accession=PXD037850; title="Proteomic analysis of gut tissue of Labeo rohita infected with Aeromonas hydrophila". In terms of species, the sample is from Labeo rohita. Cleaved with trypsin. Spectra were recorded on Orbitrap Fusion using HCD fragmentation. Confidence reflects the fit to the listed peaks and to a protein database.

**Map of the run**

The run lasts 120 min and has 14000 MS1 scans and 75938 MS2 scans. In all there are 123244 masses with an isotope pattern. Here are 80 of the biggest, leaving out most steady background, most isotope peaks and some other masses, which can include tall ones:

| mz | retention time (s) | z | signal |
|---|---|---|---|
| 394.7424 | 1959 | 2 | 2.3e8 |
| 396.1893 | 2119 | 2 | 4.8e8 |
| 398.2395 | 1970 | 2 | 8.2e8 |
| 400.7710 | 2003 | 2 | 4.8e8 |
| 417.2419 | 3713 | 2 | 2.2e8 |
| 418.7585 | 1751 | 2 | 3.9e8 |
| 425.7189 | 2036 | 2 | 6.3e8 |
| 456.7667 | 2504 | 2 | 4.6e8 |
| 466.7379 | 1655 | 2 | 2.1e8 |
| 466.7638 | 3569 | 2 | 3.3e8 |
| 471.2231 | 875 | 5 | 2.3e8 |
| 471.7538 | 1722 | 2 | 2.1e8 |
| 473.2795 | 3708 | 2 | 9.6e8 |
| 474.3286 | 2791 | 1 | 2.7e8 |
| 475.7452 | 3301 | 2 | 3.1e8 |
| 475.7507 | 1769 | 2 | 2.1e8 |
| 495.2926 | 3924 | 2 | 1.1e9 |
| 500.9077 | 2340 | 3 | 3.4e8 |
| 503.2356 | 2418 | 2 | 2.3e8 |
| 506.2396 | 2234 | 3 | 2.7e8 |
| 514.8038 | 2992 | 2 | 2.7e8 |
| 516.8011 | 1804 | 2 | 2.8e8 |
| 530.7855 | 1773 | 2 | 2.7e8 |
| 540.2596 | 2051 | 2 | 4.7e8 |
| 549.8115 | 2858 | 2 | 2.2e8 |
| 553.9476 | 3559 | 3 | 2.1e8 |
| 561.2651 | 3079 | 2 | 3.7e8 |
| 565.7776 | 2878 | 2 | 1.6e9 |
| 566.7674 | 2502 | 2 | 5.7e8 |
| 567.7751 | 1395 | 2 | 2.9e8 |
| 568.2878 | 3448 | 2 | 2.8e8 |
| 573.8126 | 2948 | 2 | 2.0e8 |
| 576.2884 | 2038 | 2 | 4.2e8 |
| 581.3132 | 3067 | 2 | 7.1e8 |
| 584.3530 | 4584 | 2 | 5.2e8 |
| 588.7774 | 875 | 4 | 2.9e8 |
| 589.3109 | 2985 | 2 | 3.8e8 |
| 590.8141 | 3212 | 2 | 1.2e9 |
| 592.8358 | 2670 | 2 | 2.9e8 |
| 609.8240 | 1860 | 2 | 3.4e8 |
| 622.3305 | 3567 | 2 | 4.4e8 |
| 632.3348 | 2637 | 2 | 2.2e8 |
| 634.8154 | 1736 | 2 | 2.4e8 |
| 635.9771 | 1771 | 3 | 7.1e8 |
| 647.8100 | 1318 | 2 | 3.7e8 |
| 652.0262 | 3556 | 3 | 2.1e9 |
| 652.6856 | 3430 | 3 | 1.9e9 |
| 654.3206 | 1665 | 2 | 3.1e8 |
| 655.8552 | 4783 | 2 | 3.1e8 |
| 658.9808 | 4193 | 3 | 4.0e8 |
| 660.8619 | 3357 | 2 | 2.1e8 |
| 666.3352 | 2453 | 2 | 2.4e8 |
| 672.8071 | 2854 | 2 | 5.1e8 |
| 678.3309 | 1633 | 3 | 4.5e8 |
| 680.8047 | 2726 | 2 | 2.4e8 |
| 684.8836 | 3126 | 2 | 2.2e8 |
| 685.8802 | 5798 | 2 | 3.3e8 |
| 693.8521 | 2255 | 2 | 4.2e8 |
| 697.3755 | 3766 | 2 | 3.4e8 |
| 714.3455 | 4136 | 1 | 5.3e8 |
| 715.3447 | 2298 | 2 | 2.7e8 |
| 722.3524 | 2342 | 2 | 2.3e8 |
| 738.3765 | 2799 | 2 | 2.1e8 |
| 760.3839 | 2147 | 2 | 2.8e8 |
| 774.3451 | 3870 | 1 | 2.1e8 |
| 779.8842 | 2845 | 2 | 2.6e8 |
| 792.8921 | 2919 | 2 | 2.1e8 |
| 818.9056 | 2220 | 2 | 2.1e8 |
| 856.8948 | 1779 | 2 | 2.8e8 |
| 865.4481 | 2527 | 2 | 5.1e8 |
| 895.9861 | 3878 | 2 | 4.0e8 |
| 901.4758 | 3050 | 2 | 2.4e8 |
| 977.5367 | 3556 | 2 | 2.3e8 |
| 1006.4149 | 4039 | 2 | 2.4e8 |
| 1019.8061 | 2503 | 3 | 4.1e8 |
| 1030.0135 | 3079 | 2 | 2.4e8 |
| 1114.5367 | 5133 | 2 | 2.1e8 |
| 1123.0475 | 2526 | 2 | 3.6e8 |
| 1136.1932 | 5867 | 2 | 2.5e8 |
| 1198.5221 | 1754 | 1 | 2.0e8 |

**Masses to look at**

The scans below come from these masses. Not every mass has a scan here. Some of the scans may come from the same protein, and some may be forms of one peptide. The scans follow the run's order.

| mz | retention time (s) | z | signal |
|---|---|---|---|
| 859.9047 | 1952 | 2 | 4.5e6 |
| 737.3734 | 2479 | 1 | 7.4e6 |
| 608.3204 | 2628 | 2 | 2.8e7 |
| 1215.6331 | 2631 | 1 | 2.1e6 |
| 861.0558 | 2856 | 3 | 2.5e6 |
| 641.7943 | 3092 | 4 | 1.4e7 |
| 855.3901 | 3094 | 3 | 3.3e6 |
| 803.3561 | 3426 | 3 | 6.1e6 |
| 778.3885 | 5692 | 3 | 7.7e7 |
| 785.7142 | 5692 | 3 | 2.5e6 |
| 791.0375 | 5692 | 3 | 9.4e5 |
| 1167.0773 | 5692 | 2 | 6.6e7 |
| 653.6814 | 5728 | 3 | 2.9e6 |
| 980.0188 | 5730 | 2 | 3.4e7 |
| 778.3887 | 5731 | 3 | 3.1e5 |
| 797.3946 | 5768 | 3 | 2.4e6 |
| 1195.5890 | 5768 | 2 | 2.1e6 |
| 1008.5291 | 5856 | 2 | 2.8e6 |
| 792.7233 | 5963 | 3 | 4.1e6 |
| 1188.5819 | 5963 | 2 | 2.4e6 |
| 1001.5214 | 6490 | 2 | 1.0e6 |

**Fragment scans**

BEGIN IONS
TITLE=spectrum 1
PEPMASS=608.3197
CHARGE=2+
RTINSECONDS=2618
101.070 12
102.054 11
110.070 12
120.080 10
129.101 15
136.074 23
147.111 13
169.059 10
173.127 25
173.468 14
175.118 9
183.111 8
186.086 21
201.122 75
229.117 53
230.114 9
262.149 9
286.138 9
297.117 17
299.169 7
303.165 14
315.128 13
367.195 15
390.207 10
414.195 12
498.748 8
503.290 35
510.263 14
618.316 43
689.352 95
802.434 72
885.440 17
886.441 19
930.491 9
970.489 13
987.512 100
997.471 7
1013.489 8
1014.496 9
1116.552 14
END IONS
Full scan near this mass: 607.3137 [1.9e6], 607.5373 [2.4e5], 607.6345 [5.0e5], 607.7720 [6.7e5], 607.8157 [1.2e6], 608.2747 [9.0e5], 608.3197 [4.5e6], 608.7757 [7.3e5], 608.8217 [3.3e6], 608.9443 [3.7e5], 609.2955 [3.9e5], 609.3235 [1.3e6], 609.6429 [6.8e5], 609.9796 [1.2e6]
What it could be:
#1 VEGQLADLQSR: near certain, 99%
Protein: Myosin-11-like isoform X1 (ROHU_015601, A0A498NNZ3)
Fragment annotation: 987.512 y9; 689.352 y6; 201.122 a2; 802.434 y7; 229.117 b2; 618.316 y5; 503.290 y4; 186.086 internal GQ; 297.117 internal EGQ-H2O; 1116.552 y10; 970.489 y9-NH3; 315.128 internal EGQ; 414.195 b4; 101.070 Q immonium; 102.054 E immonium; 390.207 y3; 262.149 y2; 286.138 b3; 930.491 y8; 175.118 y1; 299.169 internal GQL

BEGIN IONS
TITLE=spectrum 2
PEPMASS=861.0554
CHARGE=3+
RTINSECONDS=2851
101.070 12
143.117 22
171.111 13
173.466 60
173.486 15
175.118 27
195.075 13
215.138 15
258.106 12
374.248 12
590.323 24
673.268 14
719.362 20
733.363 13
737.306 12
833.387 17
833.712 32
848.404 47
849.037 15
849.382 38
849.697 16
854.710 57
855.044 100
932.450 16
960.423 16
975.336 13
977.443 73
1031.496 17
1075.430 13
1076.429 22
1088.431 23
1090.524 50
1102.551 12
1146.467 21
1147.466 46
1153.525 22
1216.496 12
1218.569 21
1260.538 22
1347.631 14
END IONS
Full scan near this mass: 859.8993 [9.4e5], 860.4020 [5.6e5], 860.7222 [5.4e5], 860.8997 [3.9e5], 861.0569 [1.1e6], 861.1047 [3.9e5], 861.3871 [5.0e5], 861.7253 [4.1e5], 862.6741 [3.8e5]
What it could be:
#1 QM[Oxidation]EDDRNSLQEQLEEESEAKR via the M+1 peak: likely, 80%
#2 QM[Oxidation]EDDRN[Deamidated]SLQEQLEEESEAKR: long shot, 5%
Protein: Myosin-11-like isoform X1 (ROHU_015601, A0A498NNZ3)
Fragment annotation, assuming the first: 855.044 precursor-NH3^3; 977.443 y8; 854.710 precursor-H2O^3; 1090.524 y9; 848.404 y7; 175.118 y1; 590.323 y5; 1088.431 b9-NH3; 719.362 y6; 960.423 y8-NH3; 673.268 b11-NH3^2; 1347.631 y11; 975.336 b8-NH3; 374.248 y3; 258.106 internal QE; 101.070 a1

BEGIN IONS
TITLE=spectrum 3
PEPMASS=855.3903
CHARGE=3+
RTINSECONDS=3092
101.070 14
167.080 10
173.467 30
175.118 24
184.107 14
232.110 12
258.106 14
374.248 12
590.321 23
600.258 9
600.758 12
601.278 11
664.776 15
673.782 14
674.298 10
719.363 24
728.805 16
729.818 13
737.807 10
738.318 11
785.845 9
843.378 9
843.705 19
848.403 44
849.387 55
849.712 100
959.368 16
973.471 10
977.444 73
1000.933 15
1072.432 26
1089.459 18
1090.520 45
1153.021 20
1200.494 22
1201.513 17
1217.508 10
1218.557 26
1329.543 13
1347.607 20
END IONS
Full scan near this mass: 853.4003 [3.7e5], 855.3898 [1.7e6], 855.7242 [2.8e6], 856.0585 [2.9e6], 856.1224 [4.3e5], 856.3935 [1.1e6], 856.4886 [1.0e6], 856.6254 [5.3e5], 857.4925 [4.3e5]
What it could be:
#1 QMEDDRNSLQEQLEEESEAKR: near certain, 99%
Protein: Myosin-11-like isoform X1 (ROHU_015601, A0A498NNZ3)
Fragment annotation: 849.712 precursor-NH3^3; 977.444 y8; 849.387 precursor-H2O^3; 1090.520 y9; 848.403 y7; 1072.432 b9-NH3; 175.118 y1; 719.363 y6; 590.321 y5; 1200.494 b10-NH3; 1153.021 y19^2; 1089.459 b9; 728.805 b12-H2O^2; 664.776 b11-H2O^2; 258.106 internal QE; 101.070 a1; 673.782 b11^2; 232.110 a2; 600.758 b10-H2O^2 13C; 374.248 y3; 601.278 y10-NH3^2; 973.471 y16^2; 737.807 b12^2; 1217.508 b10; 785.845 b13-NH3^2; 600.258 b10-H2O^2

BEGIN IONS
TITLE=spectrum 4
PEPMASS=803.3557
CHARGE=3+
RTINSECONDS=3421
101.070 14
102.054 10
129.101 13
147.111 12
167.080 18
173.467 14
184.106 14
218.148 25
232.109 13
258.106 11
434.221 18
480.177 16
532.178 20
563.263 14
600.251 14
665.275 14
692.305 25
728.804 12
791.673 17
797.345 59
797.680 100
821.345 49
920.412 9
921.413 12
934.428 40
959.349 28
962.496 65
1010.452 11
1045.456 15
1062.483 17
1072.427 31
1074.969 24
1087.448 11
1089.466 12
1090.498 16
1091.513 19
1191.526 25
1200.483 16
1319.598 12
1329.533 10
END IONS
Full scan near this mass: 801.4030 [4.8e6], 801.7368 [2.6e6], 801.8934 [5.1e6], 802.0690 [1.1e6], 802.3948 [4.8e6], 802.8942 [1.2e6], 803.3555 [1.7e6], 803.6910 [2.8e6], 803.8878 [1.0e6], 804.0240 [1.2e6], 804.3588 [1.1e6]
Compared with scan 3, the neutral mass is about 156.10 Da lighter. Moved by the same mass: that scan's y3 to 218.148 (y2 here), y5 to 434.221 (y4 here), y6 to 563.263 (y5 here), y7 to 692.305 (y6 here), y8 to 821.345 (y7 here).
What it could be:
#1 QMEDDRNSLQEQLEEESEAK: near certain, 99%
Protein: Myosin-11-like isoform X1 (ROHU_015601, A0A498NNZ3)
Fragment annotation: 797.680 precursor-NH3^3; 797.345 precursor-H2O^3; 821.345 y7; 934.428 y8; 1072.427 b9-NH3; 959.349 b8-NH3; 1191.526 y10; 218.148 y2; 692.305 y6; 1074.969 y18^2; 434.221 y4; 1062.483 y9; 1200.483 b10-NH3; 480.177 b8-NH3^2; 1045.456 y9-NH3; 563.263 y5; 101.070 a1; 600.251 b10-H2O^2; 129.101 y1-H2O; 232.109 a2; 728.804 b12-H2O^2; 147.111 y1; 258.106 internal QE; 1010.452 y17^2; 1329.533 b11-NH3; 102.054 E immonium

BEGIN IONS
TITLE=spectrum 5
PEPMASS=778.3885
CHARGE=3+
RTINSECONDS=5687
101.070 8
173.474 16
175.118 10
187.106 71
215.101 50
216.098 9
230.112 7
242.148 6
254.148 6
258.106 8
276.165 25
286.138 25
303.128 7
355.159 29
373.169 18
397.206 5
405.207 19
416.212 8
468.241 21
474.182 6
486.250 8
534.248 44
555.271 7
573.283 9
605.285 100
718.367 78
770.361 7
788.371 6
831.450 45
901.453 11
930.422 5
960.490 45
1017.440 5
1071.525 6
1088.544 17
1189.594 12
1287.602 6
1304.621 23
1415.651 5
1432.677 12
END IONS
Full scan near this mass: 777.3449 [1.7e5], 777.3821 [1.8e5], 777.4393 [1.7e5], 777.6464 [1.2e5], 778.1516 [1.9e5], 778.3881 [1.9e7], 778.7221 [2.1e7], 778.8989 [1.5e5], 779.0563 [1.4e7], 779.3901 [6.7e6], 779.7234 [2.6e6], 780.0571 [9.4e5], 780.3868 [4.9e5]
What it could be:
#1 DVASLSSQLQDTQELLAEETR: near certain, 99%
Protein: Myosin-11-like isoform X1 (ROHU_015601, A0A498NNZ3)
Fragment annotation: 605.285 y5; 718.367 y6; 187.106 a2; 215.101 b2; 831.450 y7; 960.490 y8; 534.248 y4; 355.159 b4-H2O; 286.138 b3; 276.165 y2; 1304.621 y11; 468.241 b5-H2O; 405.207 y3; 373.169 b4; 1088.544 y9; 1189.594 y10; 1432.677 y12; 901.453 b9; 175.118 y1; 573.283 b6; 216.098 internal SQ; 101.070 Q immonium; 416.212 internal LSSQ; 258.106 internal QE; 486.250 b5; 230.112 internal TQ; 555.271 b6-H2O; 770.361 b8-H2O; 303.128 internal SSQ; 242.148 internal QL; 788.371 b8; 1071.525 y9-NH3; 474.182 internal DTQE; 1287.602 y11-NH3; 1415.651 y12-NH3

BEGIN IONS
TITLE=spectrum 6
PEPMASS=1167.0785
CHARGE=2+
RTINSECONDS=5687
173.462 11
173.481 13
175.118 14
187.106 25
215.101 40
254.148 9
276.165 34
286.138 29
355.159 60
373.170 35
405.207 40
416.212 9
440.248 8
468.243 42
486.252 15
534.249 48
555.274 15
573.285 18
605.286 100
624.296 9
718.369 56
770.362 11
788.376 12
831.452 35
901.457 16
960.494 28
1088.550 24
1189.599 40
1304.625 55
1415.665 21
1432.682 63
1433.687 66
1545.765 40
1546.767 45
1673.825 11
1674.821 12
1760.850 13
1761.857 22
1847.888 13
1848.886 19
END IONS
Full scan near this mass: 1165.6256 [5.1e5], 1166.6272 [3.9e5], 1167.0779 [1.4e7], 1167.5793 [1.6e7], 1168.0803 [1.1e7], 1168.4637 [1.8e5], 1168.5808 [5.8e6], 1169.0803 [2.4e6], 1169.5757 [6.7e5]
Same neutral mass as scan 5, in a different charge state and at about the same time. Recurring here: scan 5's y5, y6, y7, y8, y9, y10, y11 and y12.
What it could be:
#1 DVASLSSQLQDTQELLAEETR: near certain, 99%
Protein: Myosin-11-like isoform X1 (ROHU_015601, A0A498NNZ3)
Fragment annotation: 605.286 y5; 1433.687 y12 13C; 1432.682 y12; 355.159 b4-H2O; 718.369 y6; 1304.625 y11; 534.249 y4; 1546.767 y13 13C; 468.243 b5-H2O; 215.101 b2; 1545.765 y13; 405.207 y3; 1189.599 y10; 373.170 b4; 831.452 y7; 276.165 y2; 286.138 b3; 960.494 y8; 187.106 a2; 1088.550 y9; 1761.857 y15 13C; 1415.665 y12-NH3; 1848.886 y16 13C; 573.285 b6; 901.457 b9; 486.252 b5; 555.274 b6-H2O; 175.118 y1; 1760.850 y15; 1847.888 y16; 1674.821 y14 13C; 788.376 b8; 770.362 b8-H2O; 1673.825 y14; 416.212 internal LSSQ

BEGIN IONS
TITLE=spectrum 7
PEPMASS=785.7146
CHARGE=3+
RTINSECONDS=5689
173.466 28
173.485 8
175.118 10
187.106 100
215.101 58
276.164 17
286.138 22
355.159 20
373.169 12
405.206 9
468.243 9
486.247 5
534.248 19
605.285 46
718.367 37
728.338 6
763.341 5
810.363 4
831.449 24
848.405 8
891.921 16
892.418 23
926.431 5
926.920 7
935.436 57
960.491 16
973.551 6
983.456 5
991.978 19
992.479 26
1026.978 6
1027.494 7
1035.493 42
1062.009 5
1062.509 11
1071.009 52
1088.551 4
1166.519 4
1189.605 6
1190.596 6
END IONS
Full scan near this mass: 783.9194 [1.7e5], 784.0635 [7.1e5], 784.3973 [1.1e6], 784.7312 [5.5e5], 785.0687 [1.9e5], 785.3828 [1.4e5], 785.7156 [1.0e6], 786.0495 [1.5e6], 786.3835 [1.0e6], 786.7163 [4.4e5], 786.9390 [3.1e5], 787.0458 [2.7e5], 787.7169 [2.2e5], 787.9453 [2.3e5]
Against scan 5, this peptide measures about 21.98 Da heavier. Recurring here: that scan's y3, y4, y5, y6, y7, y8, y9 and y10.
What it could be:
#1 DVASLSSQLQDTQELLAEETR and a sodium ion in place of a proton (+21.982 Da), position not fixed by the fragments: very likely, 90%
Protein: Myosin-11-like isoform X1 (ROHU_015601, A0A498NNZ3)
Fragment annotation: 187.106 a2; 215.101 b2; 935.436 y16^2; 1071.009 y19^2; 605.285 y5; 1035.493 y18^2; 718.367 y6; 992.479 y17^2 13C; 831.449 y7; 892.418 y15^2 13C; 286.138 b3; 355.159 b4-H2O; 991.978 y17^2; 534.248 y4; 276.164 y2; 891.921 y15^2; 960.491 y8; 373.169 b4; 1062.509 y19-H2O^2 13C; 175.118 y1; 468.243 b5-H2O; 405.206 y3; 848.405 y14^2; 926.920 y16-NH3^2; 1026.978 y18-NH3^2; 1189.605 y10; 1062.009 y19-H2O^2; 486.247 b5; 983.456 y17-NH3^2; 926.431 y16-H2O^2; 1088.551 y9; 1166.519 b11

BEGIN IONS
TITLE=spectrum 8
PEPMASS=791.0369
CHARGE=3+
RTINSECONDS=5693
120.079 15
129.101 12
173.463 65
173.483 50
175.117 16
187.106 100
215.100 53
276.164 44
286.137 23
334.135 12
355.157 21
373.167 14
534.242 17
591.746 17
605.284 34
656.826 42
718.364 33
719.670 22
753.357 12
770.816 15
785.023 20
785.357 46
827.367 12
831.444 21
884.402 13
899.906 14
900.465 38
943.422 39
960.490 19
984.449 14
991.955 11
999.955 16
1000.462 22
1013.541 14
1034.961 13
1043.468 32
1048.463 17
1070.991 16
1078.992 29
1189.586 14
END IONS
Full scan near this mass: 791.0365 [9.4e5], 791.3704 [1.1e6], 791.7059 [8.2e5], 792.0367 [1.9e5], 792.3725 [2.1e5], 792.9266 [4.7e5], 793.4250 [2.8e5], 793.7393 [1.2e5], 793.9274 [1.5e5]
Against scan 5, the neutral mass is about 37.95 Da heavier. The peaks in common include that scan's y1, y2, y4, y5, y6, y7, y8 and y10.
What it could be:
#1 DVASLSSQLQDTQELLAEETR and a calcium ion in place of two protons (+37.947 Da), position not fixed by the fragments: very likely, 90%
Protein: Myosin-11-like isoform X1 (ROHU_015601, A0A498NNZ3)
Fragment annotation: 187.106 a2; 215.100 b2; 785.357 precursor-NH3^3; 276.164 y2; 943.422 y16^2; 605.284 y5; 718.364 y6; 1043.468 y18^2; 1078.992 y19^2; 286.137 b3; 1000.462 y17^2 13C; 831.444 y7; 355.157 b4-H2O; 785.023 precursor-H2O^3; 960.490 y8; 534.242 y4; 999.955 y17^2; 175.117 y1; 1189.586 y10; 373.167 b4; 899.906 y15^2; 1034.961 y18-NH3^2

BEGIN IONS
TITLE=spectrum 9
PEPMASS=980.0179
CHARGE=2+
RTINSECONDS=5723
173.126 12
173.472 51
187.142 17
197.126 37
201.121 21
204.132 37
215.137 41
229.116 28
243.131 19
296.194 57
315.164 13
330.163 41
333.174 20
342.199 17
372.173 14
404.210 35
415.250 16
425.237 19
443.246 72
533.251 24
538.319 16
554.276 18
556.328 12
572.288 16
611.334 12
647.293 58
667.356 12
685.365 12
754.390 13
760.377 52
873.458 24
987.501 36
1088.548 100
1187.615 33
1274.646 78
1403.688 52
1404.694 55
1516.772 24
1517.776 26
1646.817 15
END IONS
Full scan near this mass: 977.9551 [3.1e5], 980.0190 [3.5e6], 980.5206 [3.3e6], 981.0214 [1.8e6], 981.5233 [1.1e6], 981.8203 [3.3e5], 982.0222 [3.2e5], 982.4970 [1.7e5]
What it could be:
#1 ITVELESVTNLLNEAEGK: near certain, 99%
Protein: Myosin-11-like isoform X1 (ROHU_015601, A0A498NNZ3)
Fragment annotation: 1088.548 y10; 1274.646 y12; 443.246 b4; 647.293 y6; 296.194 b3-H2O; 1404.694 y13 13C; 1403.688 y13; 760.377 y7; 215.137 b2; 330.163 internal TVE; 197.126 b2-H2O; 204.132 y2; 987.501 y9; 404.210 y4; 1187.615 y11; 229.116 internal VE; 1517.776 y14 13C; 1516.772 y14; 533.251 y5; 873.458 y8; 201.121 internal TV; 333.174 y3; 243.131 internal EL; 425.237 b4-H2O; 187.142 a2; 342.199 internal VEL; 538.319 b5-H2O; 415.250 a4; 372.173 internal ELE; 754.390 b7-H2O; 315.164 y3-H2O; 173.126 internal TV-CO; 556.328 b5; 667.356 b6-H2O; 685.365 b6

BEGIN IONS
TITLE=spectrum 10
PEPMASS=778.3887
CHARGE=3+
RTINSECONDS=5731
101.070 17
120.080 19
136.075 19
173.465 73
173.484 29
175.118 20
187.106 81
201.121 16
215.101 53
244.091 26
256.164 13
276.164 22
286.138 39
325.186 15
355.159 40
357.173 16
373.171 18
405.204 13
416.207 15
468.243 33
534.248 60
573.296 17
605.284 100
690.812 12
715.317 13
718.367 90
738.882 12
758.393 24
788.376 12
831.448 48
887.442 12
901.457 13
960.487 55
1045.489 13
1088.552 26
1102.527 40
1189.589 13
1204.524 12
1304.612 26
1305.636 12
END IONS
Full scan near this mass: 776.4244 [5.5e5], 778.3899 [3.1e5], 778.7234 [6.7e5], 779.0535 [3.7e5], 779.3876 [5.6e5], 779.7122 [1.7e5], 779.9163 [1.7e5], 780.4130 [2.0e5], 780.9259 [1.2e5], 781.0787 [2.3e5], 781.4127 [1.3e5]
Same precursor as scan 5. Recurring here: that scan's y4, y5, y6, y7, y8, y9, y10 and y11.
What it could be:
#1 DVASLSSQLQDTQELLAEETR: near certain, 99%
Protein: Myosin-11-like isoform X1 (ROHU_015601, A0A498NNZ3)
Fragment annotation: 605.284 y5; 718.367 y6; 187.106 a2; 534.248 y4; 960.487 y8; 215.101 b2; 831.448 y7; 355.159 b4-H2O; 286.138 b3; 468.243 b5-H2O; 1088.552 y9; 1304.612 y11; 244.091 internal QD; 276.164 y2; 175.118 y1; 373.171 b4; 101.070 Q immonium; 357.173 internal LQD; 201.121 internal SL; 1189.589 y10; 901.457 b9; 405.204 y3; 788.376 b8

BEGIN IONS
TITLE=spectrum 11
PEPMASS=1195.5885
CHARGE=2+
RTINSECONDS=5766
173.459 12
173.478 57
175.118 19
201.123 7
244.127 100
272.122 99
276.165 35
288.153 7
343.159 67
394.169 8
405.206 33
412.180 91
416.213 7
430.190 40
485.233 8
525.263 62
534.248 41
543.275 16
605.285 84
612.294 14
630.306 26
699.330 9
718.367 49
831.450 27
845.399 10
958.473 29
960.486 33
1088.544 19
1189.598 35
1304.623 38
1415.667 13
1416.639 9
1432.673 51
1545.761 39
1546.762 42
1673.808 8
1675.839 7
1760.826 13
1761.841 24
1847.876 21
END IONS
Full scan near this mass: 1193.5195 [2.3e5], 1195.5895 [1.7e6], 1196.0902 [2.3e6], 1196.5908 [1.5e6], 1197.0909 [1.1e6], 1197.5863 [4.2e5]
Compared with scan 10, this peptide measures about 57.02 Da heavier. The peaks in common include scan 10's y4, y5, y6, y7, y8, y9, y10 and y11. Shifted by that mass: scan 10's b2 to 272.122, b3 to 343.159, b4 to 430.190, b8 to 845.399, b9 to 958.473.
What it could be:
#1 [Carbamidomethyl]-DVASLSSQLQDTQELLAEETR: likely, 70%
#2 other: long shot, 30%
Protein: Myosin-11-like isoform X1 (ROHU_015601, A0A498NNZ3), if the peptide is right
Fragment annotation: 244.127 a2; 272.122 b2; 412.180 b4-H2O; 605.285 y5; 343.159 b3; 525.263 b5-H2O; 1432.673 y12; 718.367 y6; 1546.762 y13 13C; 534.248 y4; 430.190 b4; 1545.761 y13; 1304.623 y11; 276.165 y2; 1189.598 y10; 960.486 y8; 405.206 y3; 958.473 b9; 831.450 y7; 630.306 b6; 1847.876 y16; 175.118 y1; 1088.544 y9; 543.275 b5; 612.294 b6-H2O; 1415.667 y12-NH3; 845.399 b8; 699.330 b7-H2O; 485.233 internal QLQD; 1673.808 y14; 201.123 internal SL; 416.213 internal LSSQ; 288.153 internal SLS

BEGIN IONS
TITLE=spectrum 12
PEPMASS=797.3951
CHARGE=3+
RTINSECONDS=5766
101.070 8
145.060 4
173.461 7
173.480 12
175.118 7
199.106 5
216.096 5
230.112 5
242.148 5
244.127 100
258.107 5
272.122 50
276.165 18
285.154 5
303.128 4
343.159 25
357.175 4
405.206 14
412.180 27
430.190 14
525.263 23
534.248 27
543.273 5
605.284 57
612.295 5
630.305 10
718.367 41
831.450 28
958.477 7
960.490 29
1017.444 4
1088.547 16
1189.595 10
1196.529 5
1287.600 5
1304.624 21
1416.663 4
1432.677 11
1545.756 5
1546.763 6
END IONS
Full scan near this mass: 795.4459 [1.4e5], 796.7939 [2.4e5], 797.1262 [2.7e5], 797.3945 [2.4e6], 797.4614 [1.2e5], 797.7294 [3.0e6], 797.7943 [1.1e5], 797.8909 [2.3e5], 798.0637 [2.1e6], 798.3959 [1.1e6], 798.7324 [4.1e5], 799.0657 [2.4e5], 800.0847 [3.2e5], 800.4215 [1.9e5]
Against scan 10, this peptide measures about 57.02 Da heavier. The peaks in common include scan 10's y4, y5, y6, y7, y8, y9, y10 and y11. Shifted by that mass: that scan's b2 to 272.122, b3 to 343.159, b4 to 430.190, b9 to 958.477.
What it could be:
#1 [Carbamidomethyl]-DVASLSSQLQDTQELLAEETR: likely, 70%
#2 other: long shot, 30%
Protein: Myosin-11-like isoform X1 (ROHU_015601, A0A498NNZ3), if the peptide is right
Fragment annotation: 244.127 a2; 605.284 y5; 272.122 b2; 718.367 y6; 960.490 y8; 831.450 y7; 534.248 y4; 412.180 b4-H2O; 343.159 b3; 525.263 b5-H2O; 1304.624 y11; 276.165 y2; 1088.547 y9; 405.206 y3; 430.190 b4; 1432.677 y12; 1189.595 y10; 630.305 b6; 101.070 Q immonium; 958.477 b9; 175.118 y1; 1546.763 y13 13C; 230.112 internal TQ; 1287.600 y11-NH3; 543.273 b5; 242.148 internal QL; 258.107 internal QE; 1545.756 y13; 216.096 internal SQ; 612.295 b6-H2O; 303.128 internal SSQ; 145.060 a1; 357.175 internal LQD

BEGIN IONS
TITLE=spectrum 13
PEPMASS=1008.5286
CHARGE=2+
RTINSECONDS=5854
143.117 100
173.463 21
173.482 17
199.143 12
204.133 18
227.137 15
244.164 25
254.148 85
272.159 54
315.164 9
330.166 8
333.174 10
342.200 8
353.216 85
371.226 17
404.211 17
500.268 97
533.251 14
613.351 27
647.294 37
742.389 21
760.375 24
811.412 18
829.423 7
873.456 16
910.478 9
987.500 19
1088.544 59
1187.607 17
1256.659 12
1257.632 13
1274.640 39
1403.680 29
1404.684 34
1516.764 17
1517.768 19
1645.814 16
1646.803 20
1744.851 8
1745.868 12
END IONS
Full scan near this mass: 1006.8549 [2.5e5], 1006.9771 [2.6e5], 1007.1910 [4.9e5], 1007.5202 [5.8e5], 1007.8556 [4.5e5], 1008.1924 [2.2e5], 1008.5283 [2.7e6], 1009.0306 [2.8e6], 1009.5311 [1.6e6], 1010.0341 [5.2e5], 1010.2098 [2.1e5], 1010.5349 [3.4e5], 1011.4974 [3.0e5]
Compared with scan 9, this peptide measures about 57.02 Da heavier. Shared peaks include that scan's y7, y8, y9, y10, y11, y12, y13 and y14. Moved by the same mass: that scan's b2 to 272.159, b4 to 500.268, b5 to 613.351, b6 to 742.389.
What it could be:
#1 [Carbamidomethyl]-ITVELESVTNLLNEAEGK: likely, 70%
#2 other: long shot, 30%
Protein: Myosin-11-like isoform X1 (ROHU_015601, A0A498NNZ3), if the peptide is right
Fragment annotation: 143.117 a1; 500.268 b4; 353.216 b3-H2O; 254.148 b2-H2O; 1088.544 y10; 272.159 b2; 1274.640 y12; 647.294 y6; 1404.684 y13 13C; 1403.680 y13; 613.351 b5; 244.164 a2; 760.375 y7; 742.389 b6; 987.500 y9; 1517.768 y14 13C; 204.133 y2; 811.412 b7-H2O; 1187.607 y11; 371.226 b3; 1516.764 y14; 404.211 y4; 873.456 y8; 1645.814 y15; 533.251 y5; 1257.632 y12-NH3; 1256.659 b11; 333.174 y3; 315.164 y3-H2O; 910.478 b8-H2O; 342.200 internal VEL; 829.423 b7

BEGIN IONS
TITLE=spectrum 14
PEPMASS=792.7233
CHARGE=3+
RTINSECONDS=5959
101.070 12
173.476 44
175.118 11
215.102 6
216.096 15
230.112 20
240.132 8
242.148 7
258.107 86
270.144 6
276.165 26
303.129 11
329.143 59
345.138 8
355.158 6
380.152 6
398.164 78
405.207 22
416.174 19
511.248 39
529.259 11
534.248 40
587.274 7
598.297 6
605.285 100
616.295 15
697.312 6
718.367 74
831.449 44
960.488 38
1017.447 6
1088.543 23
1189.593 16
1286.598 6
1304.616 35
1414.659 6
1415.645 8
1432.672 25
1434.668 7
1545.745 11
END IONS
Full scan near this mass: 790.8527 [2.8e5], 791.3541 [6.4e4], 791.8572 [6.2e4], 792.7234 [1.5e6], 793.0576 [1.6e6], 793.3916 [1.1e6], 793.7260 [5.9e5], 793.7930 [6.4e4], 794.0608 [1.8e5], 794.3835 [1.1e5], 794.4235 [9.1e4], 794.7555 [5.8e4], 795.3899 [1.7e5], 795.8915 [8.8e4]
Against scan 10, the neutral mass is about 43.00 Da heavier. The peaks in common include that scan's y4, y5, y6, y7, y8, y9, y10 and y11. Moved by the same mass: scan 10's b2 to 258.107, b3 to 329.143, b4 to 416.174.
What it could be:
#1 [Carbamyl]-DVASLSSQLQDTQELLAEETR: very likely, 90%
Protein: Myosin-11-like isoform X1 (ROHU_015601, A0A498NNZ3)
Fragment annotation: 605.285 y5; 258.107 b2; 398.164 b4-H2O; 718.367 y6; 329.143 b3; 831.449 y7; 534.248 y4; 511.248 b5-H2O; 960.488 y8; 1304.616 y11; 276.165 y2; 1432.672 y12; 1088.543 y9; 405.207 y3; 230.112 a2; 416.174 b4; 1189.593 y10; 616.295 b6; 216.096 internal SQ; 101.070 Q immonium; 303.129 internal SSQ; 175.118 y1; 529.259 b5; 1415.645 y12-NH3; 345.138 internal QDT; 587.274 y5-H2O; 242.148 internal QL; 1414.659 y12-H2O

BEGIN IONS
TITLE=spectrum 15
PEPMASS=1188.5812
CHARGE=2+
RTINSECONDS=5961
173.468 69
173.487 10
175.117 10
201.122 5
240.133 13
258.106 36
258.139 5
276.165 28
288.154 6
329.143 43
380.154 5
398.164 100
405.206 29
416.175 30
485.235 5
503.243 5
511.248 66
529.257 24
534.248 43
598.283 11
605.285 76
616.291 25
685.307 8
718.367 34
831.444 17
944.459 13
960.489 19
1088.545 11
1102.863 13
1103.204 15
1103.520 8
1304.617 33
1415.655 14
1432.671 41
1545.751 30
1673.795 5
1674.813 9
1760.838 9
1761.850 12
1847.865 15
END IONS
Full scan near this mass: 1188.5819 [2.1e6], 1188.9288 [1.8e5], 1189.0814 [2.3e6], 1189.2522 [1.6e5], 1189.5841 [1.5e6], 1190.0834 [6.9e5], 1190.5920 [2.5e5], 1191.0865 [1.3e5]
The same neutral mass as scan 14, at another charge and at about the same time. Recurring here: scan 14's y4, y5, y6, y7, y8, y9, y11 and y12.
What it could be:
#1 [Carbamyl]-DVASLSSQLQDTQELLAEETR: very likely, 85%
#2 other: long shot, 15%
Protein: Myosin-11-like isoform X1 (ROHU_015601, A0A498NNZ3)
Fragment annotation: 398.164 b4-H2O; 605.285 y5; 511.248 b5-H2O; 329.143 b3; 534.248 y4; 1432.671 y12; 258.106 b2; 718.367 y6; 1304.617 y11; 416.175 b4; 1545.751 y13; 405.206 y3; 276.165 y2; 616.291 b6; 529.257 b5; 960.489 y8; 831.444 y7; 1847.865 y16; 1415.655 y12-NH3; 944.459 b9; 1761.850 y15 13C; 598.283 b6-H2O; 1088.545 y9; 175.117 y1; 1760.838 y15; 685.307 b7-H2O; 288.154 internal SLS; 1673.795 y14; 201.122 internal SL

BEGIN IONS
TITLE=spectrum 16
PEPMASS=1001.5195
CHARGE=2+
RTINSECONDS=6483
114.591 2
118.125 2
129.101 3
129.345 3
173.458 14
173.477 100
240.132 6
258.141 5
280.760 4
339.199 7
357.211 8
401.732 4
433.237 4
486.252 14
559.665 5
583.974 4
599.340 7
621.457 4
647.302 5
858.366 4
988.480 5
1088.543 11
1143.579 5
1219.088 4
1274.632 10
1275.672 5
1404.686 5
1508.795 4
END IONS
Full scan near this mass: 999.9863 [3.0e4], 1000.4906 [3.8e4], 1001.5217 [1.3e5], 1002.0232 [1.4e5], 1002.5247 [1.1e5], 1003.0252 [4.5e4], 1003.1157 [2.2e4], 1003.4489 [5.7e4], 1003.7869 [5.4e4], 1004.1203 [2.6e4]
What it could be:
#1 [Carbamyl]-ITVELESVTNLLNEAEGK: toss-up, 40%
#2 other: toss-up, 60%
Protein: Myosin-11-like isoform X1 (ROHU_015601, A0A498NNZ3), if the peptide is right
Fragment annotation: 486.252 b4; 1088.543 y10; 1274.632 y12; 357.211 b3; 599.340 b5; 339.199 b3-H2O; 240.132 b2-H2O; 647.302 y6; 258.141 b2; 129.101 a1

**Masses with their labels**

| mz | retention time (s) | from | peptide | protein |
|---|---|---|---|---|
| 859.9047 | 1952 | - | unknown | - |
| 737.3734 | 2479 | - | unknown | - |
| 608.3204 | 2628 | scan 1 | VEGQLADLQSR | Myosin-11-like isoform X1 (A0A498NNZ3) |
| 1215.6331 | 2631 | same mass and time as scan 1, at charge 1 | VEGQLADLQSR | Myosin-11-like isoform X1 (A0A498NNZ3) |
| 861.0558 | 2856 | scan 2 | QM[Oxidation]EDDRNSLQEQLEEESEAKR via the M+1 peak (uncertain) | Myosin-11-like isoform X1 (A0A498NNZ3) |
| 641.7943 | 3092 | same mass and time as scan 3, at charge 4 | QMEDDRNSLQEQLEEESEAKR | Myosin-11-like isoform X1 (A0A498NNZ3) |
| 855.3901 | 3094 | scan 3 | QMEDDRNSLQEQLEEESEAKR | Myosin-11-like isoform X1 (A0A498NNZ3) |
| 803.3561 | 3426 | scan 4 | QMEDDRNSLQEQLEEESEAK | Myosin-11-like isoform X1 (A0A498NNZ3) |
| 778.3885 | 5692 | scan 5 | DVASLSSQLQDTQELLAEETR | Myosin-11-like isoform X1 (A0A498NNZ3) |
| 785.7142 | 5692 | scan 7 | DVASLSSQLQDTQELLAEETR with a sodium ion in place of a proton (+21.982 Da); the site is not settled | Myosin-11-like isoform X1 (A0A498NNZ3) |
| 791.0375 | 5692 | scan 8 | DVASLSSQLQDTQELLAEETR with a calcium ion in place of two protons (+37.947 Da) (unlocalised) | Myosin-11-like isoform X1 (A0A498NNZ3) |
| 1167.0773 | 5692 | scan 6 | DVASLSSQLQDTQELLAEETR | Myosin-11-like isoform X1 (A0A498NNZ3) |
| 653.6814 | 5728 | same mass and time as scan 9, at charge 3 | ITVELESVTNLLNEAEGK | Myosin-11-like isoform X1 (A0A498NNZ3) |
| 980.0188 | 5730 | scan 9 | ITVELESVTNLLNEAEGK | Myosin-11-like isoform X1 (A0A498NNZ3) |
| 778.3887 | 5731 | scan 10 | DVASLSSQLQDTQELLAEETR | Myosin-11-like isoform X1 (A0A498NNZ3) |
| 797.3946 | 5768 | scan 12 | [Carbamidomethyl]-DVASLSSQLQDTQELLAEETR (uncertain) | Myosin-11-like isoform X1 (A0A498NNZ3), if the peptide is right |
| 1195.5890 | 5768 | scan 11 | [Carbamidomethyl]-DVASLSSQLQDTQELLAEETR (uncertain) | Myosin-11-like isoform X1 (A0A498NNZ3), if the peptide is right |
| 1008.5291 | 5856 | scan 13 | [Carbamidomethyl]-ITVELESVTNLLNEAEGK (uncertain) | Myosin-11-like isoform X1 (A0A498NNZ3), if the peptide is right |
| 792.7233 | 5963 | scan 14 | [Carbamyl]-DVASLSSQLQDTQELLAEETR | Myosin-11-like isoform X1 (A0A498NNZ3) |
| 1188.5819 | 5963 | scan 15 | [Carbamyl]-DVASLSSQLQDTQELLAEETR | Myosin-11-like isoform X1 (A0A498NNZ3) |
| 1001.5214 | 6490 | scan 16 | [Carbamyl]-ITVELESVTNLLNEAEGK (only a guess) | Myosin-11-like isoform X1 (A0A498NNZ3), if the peptide is right |

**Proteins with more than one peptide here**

- Scans 1, 2, 3, 4, 5, 6, 7, 8, 9, 10, 14 and 15: 5 peptides of Myosin-11-like isoform X1 (ROHU_015601, A0A498NNZ3). These scans cover residues 1133-1143, 1161-1178, 1185-1205 and 1216-1236 of its 1816 residues. Scans 11, 12, 13 and 16 may belong here too.